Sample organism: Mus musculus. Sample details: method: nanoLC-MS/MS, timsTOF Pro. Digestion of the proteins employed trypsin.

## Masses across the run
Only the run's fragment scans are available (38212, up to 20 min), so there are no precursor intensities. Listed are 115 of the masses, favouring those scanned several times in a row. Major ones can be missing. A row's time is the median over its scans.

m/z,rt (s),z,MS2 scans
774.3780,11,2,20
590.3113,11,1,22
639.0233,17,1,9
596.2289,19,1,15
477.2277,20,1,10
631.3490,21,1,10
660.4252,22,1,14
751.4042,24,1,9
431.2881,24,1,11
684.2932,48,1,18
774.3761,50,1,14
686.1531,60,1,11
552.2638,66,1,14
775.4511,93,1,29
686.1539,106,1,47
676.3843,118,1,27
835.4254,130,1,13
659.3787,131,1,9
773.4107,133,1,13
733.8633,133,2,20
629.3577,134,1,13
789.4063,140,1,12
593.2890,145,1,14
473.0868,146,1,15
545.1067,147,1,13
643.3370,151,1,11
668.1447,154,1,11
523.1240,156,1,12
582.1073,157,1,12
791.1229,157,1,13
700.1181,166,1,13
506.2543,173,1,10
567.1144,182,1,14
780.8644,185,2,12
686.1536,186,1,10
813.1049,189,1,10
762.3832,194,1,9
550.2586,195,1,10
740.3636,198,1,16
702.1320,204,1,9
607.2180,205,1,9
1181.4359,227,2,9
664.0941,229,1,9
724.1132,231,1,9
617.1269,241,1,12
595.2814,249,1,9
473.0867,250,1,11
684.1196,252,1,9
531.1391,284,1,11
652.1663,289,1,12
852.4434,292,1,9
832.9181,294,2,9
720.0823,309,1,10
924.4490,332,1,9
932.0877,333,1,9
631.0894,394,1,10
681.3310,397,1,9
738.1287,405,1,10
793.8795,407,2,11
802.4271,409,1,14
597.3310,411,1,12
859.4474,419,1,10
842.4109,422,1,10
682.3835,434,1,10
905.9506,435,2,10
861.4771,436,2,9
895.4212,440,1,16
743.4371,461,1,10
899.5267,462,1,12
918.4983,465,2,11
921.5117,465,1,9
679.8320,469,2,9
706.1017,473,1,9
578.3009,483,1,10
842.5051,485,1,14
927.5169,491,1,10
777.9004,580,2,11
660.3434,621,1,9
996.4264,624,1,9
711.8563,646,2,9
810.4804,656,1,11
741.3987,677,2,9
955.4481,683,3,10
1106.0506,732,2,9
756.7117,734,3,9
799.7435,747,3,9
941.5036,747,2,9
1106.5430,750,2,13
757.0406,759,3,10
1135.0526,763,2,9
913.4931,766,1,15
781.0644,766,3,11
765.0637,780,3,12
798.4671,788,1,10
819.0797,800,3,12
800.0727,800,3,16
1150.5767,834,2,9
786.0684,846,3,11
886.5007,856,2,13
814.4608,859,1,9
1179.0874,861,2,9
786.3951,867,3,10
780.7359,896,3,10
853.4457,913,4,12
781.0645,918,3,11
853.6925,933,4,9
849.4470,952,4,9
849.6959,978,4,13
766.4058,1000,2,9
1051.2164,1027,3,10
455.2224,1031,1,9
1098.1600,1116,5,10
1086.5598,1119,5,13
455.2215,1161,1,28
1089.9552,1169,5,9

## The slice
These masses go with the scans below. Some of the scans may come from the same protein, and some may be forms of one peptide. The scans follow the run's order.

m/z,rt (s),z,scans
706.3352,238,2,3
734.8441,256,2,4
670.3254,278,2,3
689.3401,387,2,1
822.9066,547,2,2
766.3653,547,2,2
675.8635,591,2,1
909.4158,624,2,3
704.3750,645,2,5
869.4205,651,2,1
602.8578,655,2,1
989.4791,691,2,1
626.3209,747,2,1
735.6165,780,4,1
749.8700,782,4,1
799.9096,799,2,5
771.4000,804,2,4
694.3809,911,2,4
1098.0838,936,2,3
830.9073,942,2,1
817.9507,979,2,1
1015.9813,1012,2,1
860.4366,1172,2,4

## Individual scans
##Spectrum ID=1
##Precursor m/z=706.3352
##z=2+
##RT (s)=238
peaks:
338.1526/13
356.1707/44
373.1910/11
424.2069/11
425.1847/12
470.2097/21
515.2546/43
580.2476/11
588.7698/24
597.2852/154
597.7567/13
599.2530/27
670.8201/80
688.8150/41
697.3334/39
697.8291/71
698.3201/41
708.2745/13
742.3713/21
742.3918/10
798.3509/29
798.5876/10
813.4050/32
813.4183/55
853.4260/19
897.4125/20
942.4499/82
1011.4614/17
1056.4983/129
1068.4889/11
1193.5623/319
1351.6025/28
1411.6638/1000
Sequences that fit: {"AFHNEAQVNPER": "99%"}
Fragment ions:
- y4+, 515.2546
- y6+, 742.3918
- y7+, 813.4183
- y8+, 942.4499
- y9+, 1056.4983
- y10+, 1193.5623
- y10++, 597.2852
- y11++, 670.8201
- b3+, 356.1707
- b4+, 470.2097
- b5+, 599.2530
- b7+, 798.3509
- b8+, 897.4125
- b9+, 1011.4614
- y10-NH3++, 588.7698
- prec-H2O++, 697.3334
- prec-NH3++, 697.8291
- prec+, 1411.6638

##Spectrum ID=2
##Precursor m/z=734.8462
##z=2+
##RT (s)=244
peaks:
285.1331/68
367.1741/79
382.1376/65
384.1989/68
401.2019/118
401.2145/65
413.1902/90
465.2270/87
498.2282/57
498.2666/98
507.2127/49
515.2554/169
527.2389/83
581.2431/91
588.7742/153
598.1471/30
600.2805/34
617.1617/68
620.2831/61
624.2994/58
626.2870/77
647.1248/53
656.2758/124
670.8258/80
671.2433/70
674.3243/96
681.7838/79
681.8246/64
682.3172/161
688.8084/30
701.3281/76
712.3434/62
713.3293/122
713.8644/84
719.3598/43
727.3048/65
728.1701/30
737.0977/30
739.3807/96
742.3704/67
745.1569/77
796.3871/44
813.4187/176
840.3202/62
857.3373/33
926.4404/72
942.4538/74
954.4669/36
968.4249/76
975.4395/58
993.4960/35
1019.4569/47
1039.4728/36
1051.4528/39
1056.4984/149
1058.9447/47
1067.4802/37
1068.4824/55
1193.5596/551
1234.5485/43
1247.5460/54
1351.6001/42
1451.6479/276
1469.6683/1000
Relative to scan 1, this peptide measures about 57.02 Da heavier. The peaks in common include that scan's y4+, y7+, y8+, y9+, y10+ and y11++. Moved by the same mass: that scan's b3+ to 413.1902, b4+ to 527.2389, b5+ to 656.2758, b9+ to 1068.4824.
Sequences that fit: {"[Carbamidomethyl]-AFHNEAQVNPER": "80%", "other": "20%"}
Fragment ions:
- y3+, 401.2145
- y4+, 515.2554
- y6+, 742.3704
- y7+, 813.4187
- y8+, 942.4538
- y9+, 1056.4984
- y10+, 1193.5596
- y11++, 670.8258
- b3+, 413.1902
- b4+, 527.2389
- b5+, 656.2758
- b6+, 727.3048
- b9+, 1068.4824
- y4-NH3+, 498.2282
- y7-NH3+, 796.3871
- y9-NH3+, 1039.4728
- y10-NH3++, 588.7742
- b9-NH3+, 1051.4528

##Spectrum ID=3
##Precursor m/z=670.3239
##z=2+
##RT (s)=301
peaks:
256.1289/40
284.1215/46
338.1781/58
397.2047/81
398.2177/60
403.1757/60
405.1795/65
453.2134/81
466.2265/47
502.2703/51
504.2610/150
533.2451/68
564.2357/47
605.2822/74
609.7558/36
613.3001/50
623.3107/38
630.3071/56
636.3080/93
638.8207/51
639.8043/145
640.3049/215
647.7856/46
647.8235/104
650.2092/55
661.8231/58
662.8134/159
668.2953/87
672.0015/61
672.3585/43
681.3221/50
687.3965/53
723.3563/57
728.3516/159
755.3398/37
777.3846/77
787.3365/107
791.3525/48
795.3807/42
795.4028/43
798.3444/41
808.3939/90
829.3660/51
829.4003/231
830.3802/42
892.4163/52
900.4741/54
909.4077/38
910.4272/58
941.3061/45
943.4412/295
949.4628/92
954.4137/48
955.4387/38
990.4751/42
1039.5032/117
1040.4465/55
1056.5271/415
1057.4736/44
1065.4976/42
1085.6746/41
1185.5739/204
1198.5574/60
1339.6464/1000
Sequences that fit: {"[Carbamidomethyl]-PEINTSHLDEK": "75%", "other": "25%"}
Fragment ions:
- y4+, 504.2610
- y6+, 728.3516
- y7+, 829.4003
- y8+, 943.4412
- y9+, 1056.5271
- y10+, 1185.5739
- b2+, 284.1215
- b3+, 397.2047
- b8+, 949.4628
- y5-H2O+, 623.3107
- y9-NH3+, 1039.5032
- b6-H2O+, 681.3221
- b8-H2O++, 466.2265
- a2+, 256.1289
- prec+, 1339.6464
- internal SHL, 338.1781

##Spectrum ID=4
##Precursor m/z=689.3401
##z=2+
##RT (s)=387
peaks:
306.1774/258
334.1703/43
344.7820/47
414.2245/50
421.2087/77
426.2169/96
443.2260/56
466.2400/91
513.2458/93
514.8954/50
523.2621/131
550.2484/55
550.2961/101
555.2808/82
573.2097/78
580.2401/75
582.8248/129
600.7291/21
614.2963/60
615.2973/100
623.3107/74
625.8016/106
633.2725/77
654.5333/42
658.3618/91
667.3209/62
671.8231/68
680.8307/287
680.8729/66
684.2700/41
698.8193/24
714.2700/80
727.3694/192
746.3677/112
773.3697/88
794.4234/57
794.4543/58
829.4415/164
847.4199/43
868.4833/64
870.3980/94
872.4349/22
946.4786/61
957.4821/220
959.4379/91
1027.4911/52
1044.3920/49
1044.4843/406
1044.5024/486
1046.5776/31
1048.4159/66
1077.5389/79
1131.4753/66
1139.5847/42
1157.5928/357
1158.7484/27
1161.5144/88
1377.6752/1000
Sequences that fit: {"[Carbamidomethyl]-YLSETLTSHNR": "80%", "other": "20%"}
Fragment ions:
- y3+, 426.2169
- y4+, 513.2458
- y5+, 614.2963
- y8+, 957.4821
- y9+, 1044.5024
- y10+, 1157.5928
- b2+, 334.1703
- b3+, 421.2087
- b4+, 550.2484
- y9-NH3+, 1027.4911
- y10-H2O+, 1139.5847
- b6-H2O+, 746.3677
- b7-H2O+, 847.4199
- a2+, 306.1774
- prec-NH3++, 680.8307
- prec+, 1377.6752

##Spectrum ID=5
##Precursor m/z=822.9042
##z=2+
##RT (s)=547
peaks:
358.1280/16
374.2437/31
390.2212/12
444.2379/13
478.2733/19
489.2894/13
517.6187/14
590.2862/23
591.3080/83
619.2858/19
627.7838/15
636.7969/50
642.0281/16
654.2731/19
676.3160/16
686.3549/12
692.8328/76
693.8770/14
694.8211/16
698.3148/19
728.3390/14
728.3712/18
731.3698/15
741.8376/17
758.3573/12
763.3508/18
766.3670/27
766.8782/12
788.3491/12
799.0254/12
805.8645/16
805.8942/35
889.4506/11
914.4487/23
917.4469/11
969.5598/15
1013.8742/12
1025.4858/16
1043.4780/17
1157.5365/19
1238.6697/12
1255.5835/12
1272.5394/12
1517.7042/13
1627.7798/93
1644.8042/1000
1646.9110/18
Sequences that fit: {"IFINNEWHNSVSGK": "99%"}
Fragment ions:
- y6+, 591.3080
- y7+, 728.3712
- y8+, 914.4487
- y9+, 1043.4780
- y10+, 1157.5365
- y12++, 692.8328
- y13++, 766.3670
- b3+, 374.2437
- b6+, 731.3698
- b7+, 917.4469
- b10+, 1255.5835
- y9-H2O+, 1025.4858
- y11-NH3++, 627.7838
- b10-H2O++, 619.2858
- a7+, 889.4506
- prec+, 1644.8042

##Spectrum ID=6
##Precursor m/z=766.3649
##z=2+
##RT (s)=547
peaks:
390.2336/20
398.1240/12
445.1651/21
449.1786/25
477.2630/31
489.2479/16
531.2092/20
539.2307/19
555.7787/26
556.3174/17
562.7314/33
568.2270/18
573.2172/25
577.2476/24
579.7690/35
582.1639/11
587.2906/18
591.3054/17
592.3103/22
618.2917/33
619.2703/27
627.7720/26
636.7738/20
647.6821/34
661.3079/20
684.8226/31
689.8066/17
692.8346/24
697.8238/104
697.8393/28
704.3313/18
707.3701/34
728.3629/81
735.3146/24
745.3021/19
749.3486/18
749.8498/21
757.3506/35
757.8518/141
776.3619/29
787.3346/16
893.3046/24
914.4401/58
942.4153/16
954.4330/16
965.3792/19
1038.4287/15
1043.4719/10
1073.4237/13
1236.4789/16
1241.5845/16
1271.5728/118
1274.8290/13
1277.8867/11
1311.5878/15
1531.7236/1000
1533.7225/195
Against scan 5, the neutral mass is about 113.08 Da lighter. Shared peaks include that scan's y6+, y7+, y8+, y9+ and y12++. Shifted by that mass: scan 5's b6+ to 618.2917 (b5+ here).
Sequences that fit: {"FINNEWHNSVSGK": "99%"}
Fragment ions:
- y4+, 390.2336
- y5+, 477.2630
- y6+, 591.3054
- y7+, 728.3629
- y8+, 914.4401
- y9+, 1043.4719
- y11+, 1271.5728
- y12++, 692.8346
- b4+, 489.2479
- b5+, 618.2917
- b10+, 1241.5845
- y11-NH3++, 627.7720
- b6-NH3+, 787.3346
- b8-NH3+, 1038.4287
- b11-NH3+, 1311.5878
- prec-H2O++, 757.3506
- prec-NH3++, 757.8518
- prec+, 1531.7236

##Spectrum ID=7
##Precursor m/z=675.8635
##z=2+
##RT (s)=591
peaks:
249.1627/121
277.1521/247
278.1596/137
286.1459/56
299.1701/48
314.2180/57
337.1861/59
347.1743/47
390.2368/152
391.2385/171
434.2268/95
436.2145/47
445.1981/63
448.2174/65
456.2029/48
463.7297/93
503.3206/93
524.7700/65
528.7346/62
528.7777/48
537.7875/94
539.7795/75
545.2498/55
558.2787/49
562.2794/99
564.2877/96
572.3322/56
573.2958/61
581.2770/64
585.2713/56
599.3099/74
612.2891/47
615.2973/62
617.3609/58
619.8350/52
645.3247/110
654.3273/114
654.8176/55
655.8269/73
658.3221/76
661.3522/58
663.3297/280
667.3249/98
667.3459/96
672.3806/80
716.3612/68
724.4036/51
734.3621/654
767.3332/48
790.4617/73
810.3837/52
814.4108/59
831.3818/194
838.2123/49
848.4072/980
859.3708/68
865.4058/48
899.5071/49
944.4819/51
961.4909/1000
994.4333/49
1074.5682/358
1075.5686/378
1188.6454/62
Sequences that fit: {"YLILNATQAESK": "99%"}
Fragment ions:
- y4+, 434.2268
- y5+, 562.2794
- y6+, 663.3297
- y7+, 734.3621
- y8+, 848.4072
- y9+, 961.4909
- y10+, 1074.5682
- y10++, 537.7875
- b2+, 277.1521
- b3+, 390.2368
- b4+, 503.3206
- b5+, 617.3609
- y5-NH3+, 545.2498
- y6-H2O+, 645.3247
- y7-H2O+, 716.3612
- y8-NH3+, 831.3818
- y10-H2O++, 528.7777
- a2+, 249.1627
- prec-NH3++, 667.3459
- internal LNA, 299.1701
- y10+ isotope, 1075.5686

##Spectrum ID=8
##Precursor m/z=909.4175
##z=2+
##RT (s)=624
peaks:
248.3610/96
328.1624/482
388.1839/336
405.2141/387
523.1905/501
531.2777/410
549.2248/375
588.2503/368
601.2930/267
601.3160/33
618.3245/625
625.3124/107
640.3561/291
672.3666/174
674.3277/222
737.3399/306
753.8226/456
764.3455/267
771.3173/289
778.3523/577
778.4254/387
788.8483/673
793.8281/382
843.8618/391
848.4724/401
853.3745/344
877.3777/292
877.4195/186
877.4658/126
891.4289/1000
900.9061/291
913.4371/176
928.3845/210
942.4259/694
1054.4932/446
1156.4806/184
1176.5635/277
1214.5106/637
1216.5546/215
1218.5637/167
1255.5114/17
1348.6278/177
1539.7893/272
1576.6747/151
Sequences that fit: {"LQAQYC[Carbamidomethyl]YLC[Carbamidomethyl]SENIR": "90%"}
Fragment ions:
- y5+, 618.3245
- y6+, 778.3523
- y7+, 891.4289
- y8+, 1054.4932
- y9+, 1214.5106
- y12+, 1576.6747
- y12++, 788.8483
- b6+, 764.3455
- y5-NH3+, 601.2930
- y13-H2O++, 843.8618
- prec-NH3++, 900.9061
- internal QAQ, 328.1624

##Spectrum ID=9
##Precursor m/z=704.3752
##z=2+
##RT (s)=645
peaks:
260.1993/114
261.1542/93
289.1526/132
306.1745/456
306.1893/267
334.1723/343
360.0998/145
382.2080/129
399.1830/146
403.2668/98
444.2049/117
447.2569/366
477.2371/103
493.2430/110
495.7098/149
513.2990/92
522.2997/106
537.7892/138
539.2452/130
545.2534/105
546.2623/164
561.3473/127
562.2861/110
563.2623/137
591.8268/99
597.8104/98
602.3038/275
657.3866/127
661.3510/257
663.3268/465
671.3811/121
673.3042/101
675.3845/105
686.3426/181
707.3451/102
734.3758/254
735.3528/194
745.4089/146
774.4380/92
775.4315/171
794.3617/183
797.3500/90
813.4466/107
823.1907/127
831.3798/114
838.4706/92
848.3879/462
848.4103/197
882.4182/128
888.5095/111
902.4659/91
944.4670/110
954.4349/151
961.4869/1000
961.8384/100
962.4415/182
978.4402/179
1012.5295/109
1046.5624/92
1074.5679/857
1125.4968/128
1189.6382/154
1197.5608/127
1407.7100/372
Compared with scan 7, the neutral mass is about 57.02 Da heavier. Shared peaks include that scan's y5+, y6+, y7+, y8+, y9+, y10+ and y10++. Shifted by that mass: that scan's b2+ to 334.1723, b3+ to 447.2569.
Sequences that fit: {"[Carbamidomethyl]-YLILNATQAESK": "70%", "other": "30%"}
Fragment ions:
- y5+, 562.2861
- y6+, 663.3268
- y7+, 734.3758
- y8+, 848.4103
- y9+, 961.4869
- y10+, 1074.5679
- y10++, 537.7892
- b2+, 334.1723
- b3+, 447.2569
- b6+, 745.4089
- y5-NH3+, 545.2534
- y8-NH3+, 831.3798
- y9-NH3+, 944.4670
- a2+, 306.1745

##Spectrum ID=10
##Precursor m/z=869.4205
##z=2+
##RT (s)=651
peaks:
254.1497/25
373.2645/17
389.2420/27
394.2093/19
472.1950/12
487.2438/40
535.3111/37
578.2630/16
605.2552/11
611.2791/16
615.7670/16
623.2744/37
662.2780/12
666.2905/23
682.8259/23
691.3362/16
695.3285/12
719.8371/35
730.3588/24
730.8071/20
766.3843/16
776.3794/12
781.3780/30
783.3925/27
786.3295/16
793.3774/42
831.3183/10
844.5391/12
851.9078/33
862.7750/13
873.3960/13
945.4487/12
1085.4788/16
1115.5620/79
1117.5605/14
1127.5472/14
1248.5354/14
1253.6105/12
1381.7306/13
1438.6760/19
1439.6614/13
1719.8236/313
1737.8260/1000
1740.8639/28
Sequences that fit: {"[Carbamidomethyl]-ELGEHGLYEYTELK": "85%", "E[Carbamidomethyl]LGEHGLYEYTELK": "5%"}
The doubt is over which residue is modified.
Fragment ions for the leading candidate:
- y3+, 389.2420
- y7+, 945.4487
- y9+, 1115.5620
- y11++, 691.3362
- y12+, 1438.6760
- y12++, 719.8371
- y13++, 776.3794
- b5+, 623.2744
- b7+, 793.3774
- b9+, 1085.4788
- b10+, 1248.5354
- y11-NH3++, 682.8259
- b5-H2O+, 605.2552
- b6-H2O+, 662.2780
- b10-H2O++, 615.7670
- b11-H2O++, 666.2905
- b12-H2O++, 730.8071
- prec+, 1737.8260

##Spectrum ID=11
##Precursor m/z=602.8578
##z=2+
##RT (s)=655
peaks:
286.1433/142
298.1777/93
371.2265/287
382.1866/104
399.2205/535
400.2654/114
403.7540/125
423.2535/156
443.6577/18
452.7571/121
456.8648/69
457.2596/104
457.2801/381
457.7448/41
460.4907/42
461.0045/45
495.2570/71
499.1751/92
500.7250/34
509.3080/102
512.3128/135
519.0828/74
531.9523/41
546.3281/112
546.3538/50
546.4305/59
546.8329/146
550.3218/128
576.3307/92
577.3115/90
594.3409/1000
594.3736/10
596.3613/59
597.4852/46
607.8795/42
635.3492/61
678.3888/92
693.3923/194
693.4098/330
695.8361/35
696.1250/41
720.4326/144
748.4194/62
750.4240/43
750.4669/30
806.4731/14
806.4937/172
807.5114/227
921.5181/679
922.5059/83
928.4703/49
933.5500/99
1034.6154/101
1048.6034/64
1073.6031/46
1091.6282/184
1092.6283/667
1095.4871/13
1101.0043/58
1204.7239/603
Sequences that fit: {"IGLDLVHGKPR": "99%"}
Fragment ions:
- y3+, 400.2654
- y4+, 457.2801
- y5+, 594.3409
- y6+, 693.4098
- y7+, 806.4937
- y7++, 403.7540
- y8+, 921.5181
- y9+, 1034.6154
- y10+, 1091.6282
- y10++, 546.3281
- b4+, 399.2205
- b5+, 512.3128
- b9+, 933.5500
- y5-NH3+, 577.3115
- y8-NH3++, 452.7571
- y10-H2O+, 1073.6031
- a4+, 371.2265
- y10++ isotope, 546.8329

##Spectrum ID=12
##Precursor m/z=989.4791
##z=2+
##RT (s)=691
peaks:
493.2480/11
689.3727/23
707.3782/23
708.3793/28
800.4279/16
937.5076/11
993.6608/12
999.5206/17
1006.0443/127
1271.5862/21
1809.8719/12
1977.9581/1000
Sequences that fit: {"[Carbamidomethyl]-IHGQTIPSDGDIFTYTR": "30%", "IH[Carbamidomethyl]GQTIPSDGDIFTYTR": "10%", "other": "60%"}
The doubt is over which residue is modified.
Fragment ions for the leading candidate:
- y6+, 800.4279
- y11+, 1271.5862
- b4+, 493.2480
- b6+, 707.3782
- b6-H2O+, 689.3727
- prec+, 1977.9581

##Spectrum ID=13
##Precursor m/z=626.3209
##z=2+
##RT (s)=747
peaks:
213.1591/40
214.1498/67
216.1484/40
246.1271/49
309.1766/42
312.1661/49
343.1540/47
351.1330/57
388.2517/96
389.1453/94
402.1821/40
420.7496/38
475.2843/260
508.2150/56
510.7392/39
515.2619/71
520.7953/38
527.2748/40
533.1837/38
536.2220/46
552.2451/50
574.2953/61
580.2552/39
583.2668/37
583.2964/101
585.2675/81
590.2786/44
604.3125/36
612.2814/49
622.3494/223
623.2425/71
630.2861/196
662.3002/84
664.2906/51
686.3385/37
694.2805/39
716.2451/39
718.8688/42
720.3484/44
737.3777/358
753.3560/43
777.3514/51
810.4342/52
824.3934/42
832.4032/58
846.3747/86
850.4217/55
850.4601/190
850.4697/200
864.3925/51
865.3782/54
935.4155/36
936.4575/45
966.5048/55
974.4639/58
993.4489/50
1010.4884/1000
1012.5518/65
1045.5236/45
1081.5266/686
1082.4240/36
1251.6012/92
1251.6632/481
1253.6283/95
Sequences that fit: {"[Carbamidomethyl]-IAC[Carbamidomethyl]LDFSLQK": "85%", "other": "15%"}
Fragment ions:
- y3+, 388.2517
- y4+, 475.2843
- y5+, 622.3494
- y6+, 737.3777
- y7+, 850.4697
- y8+, 1010.4884
- y9+, 1081.5266
- b3+, 402.1821
- b4+, 515.2619
- b5+, 630.2861
- b6+, 777.3514
- b7+, 864.3925
- y6-NH3+, 720.3484
- b5-H2O+, 612.2814
- b7-H2O+, 846.3747
- a2+, 214.1498
- internal C[Carbamidomethyl]LD, 389.1453

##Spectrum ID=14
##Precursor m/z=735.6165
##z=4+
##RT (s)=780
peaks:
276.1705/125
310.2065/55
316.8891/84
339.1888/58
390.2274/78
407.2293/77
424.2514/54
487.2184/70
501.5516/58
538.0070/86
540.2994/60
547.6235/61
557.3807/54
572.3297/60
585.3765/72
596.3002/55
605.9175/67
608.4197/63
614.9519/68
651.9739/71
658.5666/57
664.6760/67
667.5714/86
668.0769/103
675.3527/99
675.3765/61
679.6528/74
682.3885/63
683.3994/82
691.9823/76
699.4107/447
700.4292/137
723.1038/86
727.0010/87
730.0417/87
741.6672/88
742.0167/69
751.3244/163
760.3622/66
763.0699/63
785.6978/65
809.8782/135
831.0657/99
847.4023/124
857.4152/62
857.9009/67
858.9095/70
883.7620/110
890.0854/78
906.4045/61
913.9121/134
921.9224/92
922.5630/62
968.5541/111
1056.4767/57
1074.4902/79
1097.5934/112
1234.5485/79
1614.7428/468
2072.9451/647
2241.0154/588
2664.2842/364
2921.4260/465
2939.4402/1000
Sequences that fit: {"KFPVLNPATEEVIC[Carbamidomethyl]HVEEGDKADVDK": "90%"}
Fragment ions:
- y6+, 675.3765
- y8+, 847.4023
- y13++, 751.3244
- y14+, 1614.7428
- y15++, 857.4152
- y16++, 921.9224
- y16+++, 614.9519
- y18+, 2072.9451
- y20+, 2241.0154
- y21+++, 785.6978
- y24+, 2664.2842
- b2+, 276.1705
- b5+, 585.3765
- b6+, 699.4107
- b9+, 968.5541
- b10+, 1097.5934
- b6-NH3+, 682.3885
- b7-NH3++, 390.2274
- b10-H2O++, 540.2994
- a5+, 557.3807
- prec+, 2939.4402
- internal PVLN, 424.2514

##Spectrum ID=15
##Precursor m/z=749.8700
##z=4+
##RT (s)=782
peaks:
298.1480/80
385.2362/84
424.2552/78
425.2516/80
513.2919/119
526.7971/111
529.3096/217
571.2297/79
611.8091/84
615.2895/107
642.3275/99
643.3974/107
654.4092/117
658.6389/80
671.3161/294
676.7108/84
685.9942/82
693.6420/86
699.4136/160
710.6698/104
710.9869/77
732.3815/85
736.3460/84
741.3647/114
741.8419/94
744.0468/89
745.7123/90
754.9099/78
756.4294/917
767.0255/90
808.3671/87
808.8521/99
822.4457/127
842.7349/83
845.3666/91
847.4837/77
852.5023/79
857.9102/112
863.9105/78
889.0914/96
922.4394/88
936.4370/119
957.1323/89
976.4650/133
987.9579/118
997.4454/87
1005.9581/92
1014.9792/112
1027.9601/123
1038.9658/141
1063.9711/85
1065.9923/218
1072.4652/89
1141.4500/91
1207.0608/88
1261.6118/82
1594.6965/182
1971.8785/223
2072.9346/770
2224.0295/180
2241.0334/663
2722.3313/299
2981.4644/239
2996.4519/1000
Sequences that fit: {"[Carbamidomethyl]-KFPVLNPATEEVIC[Carbamidomethyl]HVEEGDKADVDK": "35%", "other": "65%"}
Fragment ions:
- y9+, 976.4650
- y12++, 671.3161
- y17+, 1971.8785
- y18+, 2072.9346
- y20+, 2241.0334
- b4+, 529.3096
- b6+, 756.4294
- b9++, 513.2919
- b11++, 642.3275
- y18-H2O++, 1027.9601
- y19-NH3++, 1063.9711
- y20-NH3+, 2224.0295
- prec+, 2996.4519
- internal PVLN, 424.2552

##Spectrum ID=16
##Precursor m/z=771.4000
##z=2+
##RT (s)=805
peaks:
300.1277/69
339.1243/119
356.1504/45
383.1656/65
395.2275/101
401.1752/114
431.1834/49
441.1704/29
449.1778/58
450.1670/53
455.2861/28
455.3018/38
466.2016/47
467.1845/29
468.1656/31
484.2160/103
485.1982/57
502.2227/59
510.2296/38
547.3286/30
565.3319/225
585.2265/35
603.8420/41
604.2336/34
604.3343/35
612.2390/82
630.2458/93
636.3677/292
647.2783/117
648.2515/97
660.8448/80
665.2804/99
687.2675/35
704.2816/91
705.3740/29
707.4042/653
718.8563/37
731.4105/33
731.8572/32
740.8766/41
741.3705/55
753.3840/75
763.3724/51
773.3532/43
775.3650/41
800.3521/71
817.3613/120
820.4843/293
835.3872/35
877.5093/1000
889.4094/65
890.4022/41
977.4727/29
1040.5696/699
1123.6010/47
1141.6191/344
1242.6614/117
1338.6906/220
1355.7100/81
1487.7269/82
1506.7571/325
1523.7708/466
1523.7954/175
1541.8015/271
Sequences that fit: {"ANNTTYGLAAGLFTK": "99%"}
Fragment ions:
- y3+, 395.2275
- y5+, 565.3319
- y6+, 636.3677
- y7+, 707.4042
- y8+, 820.4843
- y9+, 877.5093
- y10+, 1040.5696
- y11+, 1141.6191
- y12+, 1242.6614
- b3+, 300.1277
- b4+, 401.1752
- b5+, 502.2227
- b6+, 665.2804
- b8+, 835.3872
- b10+, 977.4727
- y11-H2O+, 1123.6010
- y13-H2O+, 1338.6906
- b4-H2O+, 383.1656
- b5-H2O+, 484.2160
- b5-NH3+, 485.1982
- b6-H2O+, 647.2783
- b6-NH3+, 648.2515
- b9-NH3+, 889.4094
- internal NNTT, 431.1834

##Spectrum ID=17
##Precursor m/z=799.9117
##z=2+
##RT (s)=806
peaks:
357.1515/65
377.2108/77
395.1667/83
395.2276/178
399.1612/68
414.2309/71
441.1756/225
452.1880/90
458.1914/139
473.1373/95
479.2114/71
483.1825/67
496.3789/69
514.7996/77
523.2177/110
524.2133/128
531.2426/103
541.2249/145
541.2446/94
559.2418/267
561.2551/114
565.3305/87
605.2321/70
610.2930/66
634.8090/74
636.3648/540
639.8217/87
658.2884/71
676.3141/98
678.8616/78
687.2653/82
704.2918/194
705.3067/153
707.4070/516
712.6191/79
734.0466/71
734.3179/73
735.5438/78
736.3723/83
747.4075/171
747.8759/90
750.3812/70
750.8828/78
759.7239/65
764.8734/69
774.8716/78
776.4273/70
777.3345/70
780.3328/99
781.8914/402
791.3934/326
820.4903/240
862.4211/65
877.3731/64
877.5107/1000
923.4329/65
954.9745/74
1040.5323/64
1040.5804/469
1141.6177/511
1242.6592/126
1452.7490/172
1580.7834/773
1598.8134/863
Compared with scan 16, the neutral mass is about 57.02 Da heavier. Recurring here: scan 16's y5+, y6+, y7+, y8+, y9+, y10+, y11+ and y12+. Moved by the same mass: that scan's b3+ to 357.1515, b4+ to 458.1914, b5+ to 559.2418.
Sequences that fit: {"[Carbamidomethyl]-ANNTTYGLAAGLFTK": "70%", "other": "30%"}
Fragment ions:
- y3+, 395.2276
- y5+, 565.3305
- y6+, 636.3648
- y7+, 707.4070
- y8+, 820.4903
- y9+, 877.5107
- y10+, 1040.5804
- y11+, 1141.6177
- y12+, 1242.6592
- y13++, 678.8616
- b3+, 357.1515
- b4+, 458.1914
- b5+, 559.2418
- y14-H2O+, 1452.7490
- b4-NH3+, 441.1756
- b5-H2O+, 541.2446
- b6-H2O+, 704.2918
- prec-NH3++, 791.3934
- prec+, 1598.8134

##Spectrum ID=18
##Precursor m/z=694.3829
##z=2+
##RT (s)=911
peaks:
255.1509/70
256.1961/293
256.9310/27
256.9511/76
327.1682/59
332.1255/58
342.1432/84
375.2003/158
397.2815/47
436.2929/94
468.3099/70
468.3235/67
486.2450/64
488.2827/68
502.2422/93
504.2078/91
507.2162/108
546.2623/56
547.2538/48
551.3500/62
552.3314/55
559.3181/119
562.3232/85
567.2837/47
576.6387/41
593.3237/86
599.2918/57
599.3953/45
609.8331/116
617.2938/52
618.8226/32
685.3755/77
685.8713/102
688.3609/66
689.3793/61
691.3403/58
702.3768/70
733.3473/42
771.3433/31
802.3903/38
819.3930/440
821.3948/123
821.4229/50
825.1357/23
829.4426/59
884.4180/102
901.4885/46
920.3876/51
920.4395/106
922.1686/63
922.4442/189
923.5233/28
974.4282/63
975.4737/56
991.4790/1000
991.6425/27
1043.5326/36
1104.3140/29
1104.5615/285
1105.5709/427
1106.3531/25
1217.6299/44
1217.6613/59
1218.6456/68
Sequences that fit: {"[Carbamidomethyl]-LLLATMEALNGGK": "85%", "other": "15%"}
Fragment ions:
- y4+, 375.2003
- y5+, 488.2827
- y6+, 559.3181
- y7+, 688.3609
- y8+, 819.3930
- y9+, 920.4395
- y10+, 991.4790
- y11+, 1104.5615
- y12+, 1217.6613
- b3+, 397.2815
- b4+, 468.3235
- b7+, 829.4426
- y8-NH3+, 802.3903
- b5-H2O+, 551.3500
- prec-H2O++, 685.3755
- prec-NH3++, 685.8713
- internal MEA, 332.1255

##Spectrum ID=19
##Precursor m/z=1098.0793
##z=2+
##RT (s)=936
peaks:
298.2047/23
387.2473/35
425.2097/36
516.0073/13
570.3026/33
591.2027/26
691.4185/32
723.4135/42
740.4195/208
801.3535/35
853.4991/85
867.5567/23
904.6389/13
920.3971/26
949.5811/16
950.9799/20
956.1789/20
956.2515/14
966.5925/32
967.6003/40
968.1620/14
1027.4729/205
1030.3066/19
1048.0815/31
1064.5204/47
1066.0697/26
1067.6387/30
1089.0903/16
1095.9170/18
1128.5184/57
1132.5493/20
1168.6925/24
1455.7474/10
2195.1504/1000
Sequences that fit: {"ILATGANVILTTGGIDDM[Oxidation]YLK": "90%"}
Fragment ions:
- y4+, 570.3026
- y9+, 1027.4729
- y10+, 1128.5184
- y13+, 1455.7474
- b8+, 740.4195
- b9+, 853.4991
- b10+, 966.5925
- b11+, 1067.6387
- b12+, 1168.6925
- y10-CH4SO+, 1064.5204
- b8-NH3+, 723.4135
- b10-NH3+, 949.5811
- prec-H2O++, 1089.0903
- prec+, 2195.1504

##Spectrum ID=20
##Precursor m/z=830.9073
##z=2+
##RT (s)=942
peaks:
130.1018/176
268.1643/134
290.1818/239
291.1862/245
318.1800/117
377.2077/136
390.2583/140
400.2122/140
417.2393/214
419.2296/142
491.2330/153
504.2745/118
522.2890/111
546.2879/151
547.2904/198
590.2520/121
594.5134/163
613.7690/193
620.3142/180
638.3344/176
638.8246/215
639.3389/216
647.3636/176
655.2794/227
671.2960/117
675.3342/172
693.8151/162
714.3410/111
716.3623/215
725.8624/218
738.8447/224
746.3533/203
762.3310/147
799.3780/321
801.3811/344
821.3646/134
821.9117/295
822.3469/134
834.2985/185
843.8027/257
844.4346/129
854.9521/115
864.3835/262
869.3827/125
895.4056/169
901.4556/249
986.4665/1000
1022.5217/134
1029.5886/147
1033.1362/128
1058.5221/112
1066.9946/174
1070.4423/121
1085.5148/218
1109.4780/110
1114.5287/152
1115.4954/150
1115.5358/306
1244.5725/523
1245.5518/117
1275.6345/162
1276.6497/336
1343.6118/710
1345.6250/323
Sequences that fit: {"[Carbamidomethyl]-IFVEESVYDEFVK": "40%", "other": "60%"}
Fragment ions:
- y4+, 522.2890
- y8+, 986.4665
- y9+, 1115.5358
- y10+, 1244.5725
- y11+, 1343.6118
- b2+, 318.1800
- b3+, 417.2393
- b4+, 546.2879
- b5+, 675.3342
- y4-H2O+, 504.2745
- y10-H2O++, 613.7690
- a2+, 290.1818
- prec-H2O++, 821.9117

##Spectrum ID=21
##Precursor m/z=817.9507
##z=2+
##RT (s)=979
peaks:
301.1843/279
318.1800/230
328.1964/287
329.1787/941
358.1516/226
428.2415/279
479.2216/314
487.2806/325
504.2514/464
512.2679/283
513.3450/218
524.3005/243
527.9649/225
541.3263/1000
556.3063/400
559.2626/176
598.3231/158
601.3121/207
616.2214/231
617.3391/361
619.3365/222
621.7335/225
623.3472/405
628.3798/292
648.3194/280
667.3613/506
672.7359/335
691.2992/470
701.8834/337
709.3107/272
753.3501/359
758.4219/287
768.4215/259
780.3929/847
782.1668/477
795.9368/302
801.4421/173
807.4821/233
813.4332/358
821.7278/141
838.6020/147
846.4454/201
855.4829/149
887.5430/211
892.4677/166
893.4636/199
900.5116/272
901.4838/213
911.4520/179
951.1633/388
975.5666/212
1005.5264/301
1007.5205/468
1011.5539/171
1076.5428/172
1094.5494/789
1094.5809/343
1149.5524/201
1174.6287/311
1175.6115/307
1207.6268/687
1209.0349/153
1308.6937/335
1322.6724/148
Sequences that fit: {"TNLVLSNIYIWGNK": "99%"}
Fragment ions:
- y4+, 504.2514
- y5+, 617.3391
- y6+, 780.3929
- y8+, 1007.5205
- y9+, 1094.5494
- y10+, 1207.6268
- b3+, 329.1787
- b4+, 428.2415
- b5+, 541.3263
- b8+, 855.4829
- y9-H2O+, 1076.5428
- y12-NH3++, 701.8834
- y13-H2O++, 758.4219
- b5-NH3+, 524.3005
- a3+, 301.1843

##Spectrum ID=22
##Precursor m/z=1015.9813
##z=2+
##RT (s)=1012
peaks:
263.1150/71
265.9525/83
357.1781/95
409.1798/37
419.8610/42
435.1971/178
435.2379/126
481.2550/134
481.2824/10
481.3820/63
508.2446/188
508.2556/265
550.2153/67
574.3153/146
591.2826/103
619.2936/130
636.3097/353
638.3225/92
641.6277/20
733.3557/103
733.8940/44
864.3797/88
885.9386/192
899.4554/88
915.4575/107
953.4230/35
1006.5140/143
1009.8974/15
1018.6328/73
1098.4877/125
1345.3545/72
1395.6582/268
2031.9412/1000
Sequences that fit: {"[Carbamidomethyl]-GFFVQPTVFSNVTDEMR": "40%", "other": "60%"}
Fragment ions:
- y3+, 435.1971
- y4+, 550.2153
- y7+, 864.3797
- y9+, 1098.4877
- y12+, 1395.6582
- b3+, 409.1798
- b4+, 508.2556
- b5+, 636.3097
- b6+, 733.3557
- b5-NH3+, 619.2936
- b8-H2O+, 915.4575

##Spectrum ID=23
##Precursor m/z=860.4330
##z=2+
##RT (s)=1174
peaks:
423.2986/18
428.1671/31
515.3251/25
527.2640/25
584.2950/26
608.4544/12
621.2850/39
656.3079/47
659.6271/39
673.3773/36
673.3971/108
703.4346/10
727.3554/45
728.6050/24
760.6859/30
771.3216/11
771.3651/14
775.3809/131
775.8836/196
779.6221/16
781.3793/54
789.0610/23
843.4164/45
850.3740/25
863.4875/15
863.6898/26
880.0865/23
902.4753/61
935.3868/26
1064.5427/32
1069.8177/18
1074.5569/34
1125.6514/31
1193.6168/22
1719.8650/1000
Sequences that fit: unknown

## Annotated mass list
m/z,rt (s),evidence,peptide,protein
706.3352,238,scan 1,AFHNEAQVNPER,Tcp1
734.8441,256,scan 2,[Carbamidomethyl]-AFHNEAQVNPER (uncertain),"Tcp1, if the peptide is right"
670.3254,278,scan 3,[Carbamidomethyl]-PEINTSHLDEK (uncertain),"Idi1, if the peptide is right"
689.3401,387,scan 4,[Carbamidomethyl]-YLSETLTSHNR (uncertain),"Lrrc34, if the peptide is right"
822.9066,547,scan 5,IFINNEWHNSVSGK,Aldh1a1
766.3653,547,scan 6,FINNEWHNSVSGK,Aldh1a1
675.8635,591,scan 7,YLILNATQAESK,Ywhab
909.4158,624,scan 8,LQAQYC[Carbamidomethyl]YLC[Carbamidomethyl]SENIR,Lrrc34
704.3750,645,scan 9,[Carbamidomethyl]-YLILNATQAESK (uncertain),"Ywhab, if the peptide is right"
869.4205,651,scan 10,[Carbamidomethyl]-ELGEHGLYEYTELK (site uncertain),Aldh1a1 (or a close relative)
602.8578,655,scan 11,IGLDLVHGKPR,Tcp1
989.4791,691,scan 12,[Carbamidomethyl]-IHGQTIPSDGDIFTYTR (only a guess),"Aldh1a1, if the peptide is right"
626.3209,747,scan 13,[Carbamidomethyl]-IAC[Carbamidomethyl]LDFSLQK,Tcp1
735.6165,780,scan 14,KFPVLNPATEEVIC[Carbamidomethyl]HVEEGDKADVDK,Aldh1a1 (or a close relative)
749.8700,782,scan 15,[Carbamidomethyl]-KFPVLNPATEEVIC[Carbamidomethyl]HVEEGDKADVDK (only a guess),"Aldh1a1 (or a close relative), if the peptide is right"
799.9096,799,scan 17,[Carbamidomethyl]-ANNTTYGLAAGLFTK (uncertain),"Aldh1a1, if the peptide is right"
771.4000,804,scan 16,ANNTTYGLAAGLFTK,Aldh1a1
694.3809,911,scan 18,[Carbamidomethyl]-LLLATMEALNGGK,Aldh1a1
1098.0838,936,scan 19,ILATGANVILTTGGIDDM[Oxidation]YLK,Tcp1
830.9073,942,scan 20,[Carbamidomethyl]-IFVEESVYDEFVK (only a guess),"Aldh1a1, if the peptide is right"
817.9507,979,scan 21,TNLVLSNIYIWGNK,Lrrc34
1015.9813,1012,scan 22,[Carbamidomethyl]-GFFVQPTVFSNVTDEMR (only a guess),"Aldh1a1 (or a close relative), if the peptide is right"
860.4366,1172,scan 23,not assigned,-

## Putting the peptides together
- Scans 1, 11, 13 and 19: 4 peptides of T-complex protein 1 subunit alpha (Tcp1, P11983). These scans cover residues 234-243, 278-298, 469-480 and 486-496 of its 556 residues. Scan 2 may belong here too.
- Scans 5, 6, 10, 14, 16 and 18: 6 peptides of Aldehyde dehydrogenase 1A1 (Aldh1a1, P24549). These scans cover residues 23-62, 101-113, 421-435 and 477-490 of its 501 residues. 2 of the peptides could also come from a close relative. Scans 12, 15, 17, 20 and 22 may belong here too.
- Scans 8 and 21: 2 peptides of Leucine-rich repeat-containing protein 34 (Lrrc34, Q9DAM1). These scans cover residues 4-17 and 328-341 of its 415 residues. Scan 4 may belong here too.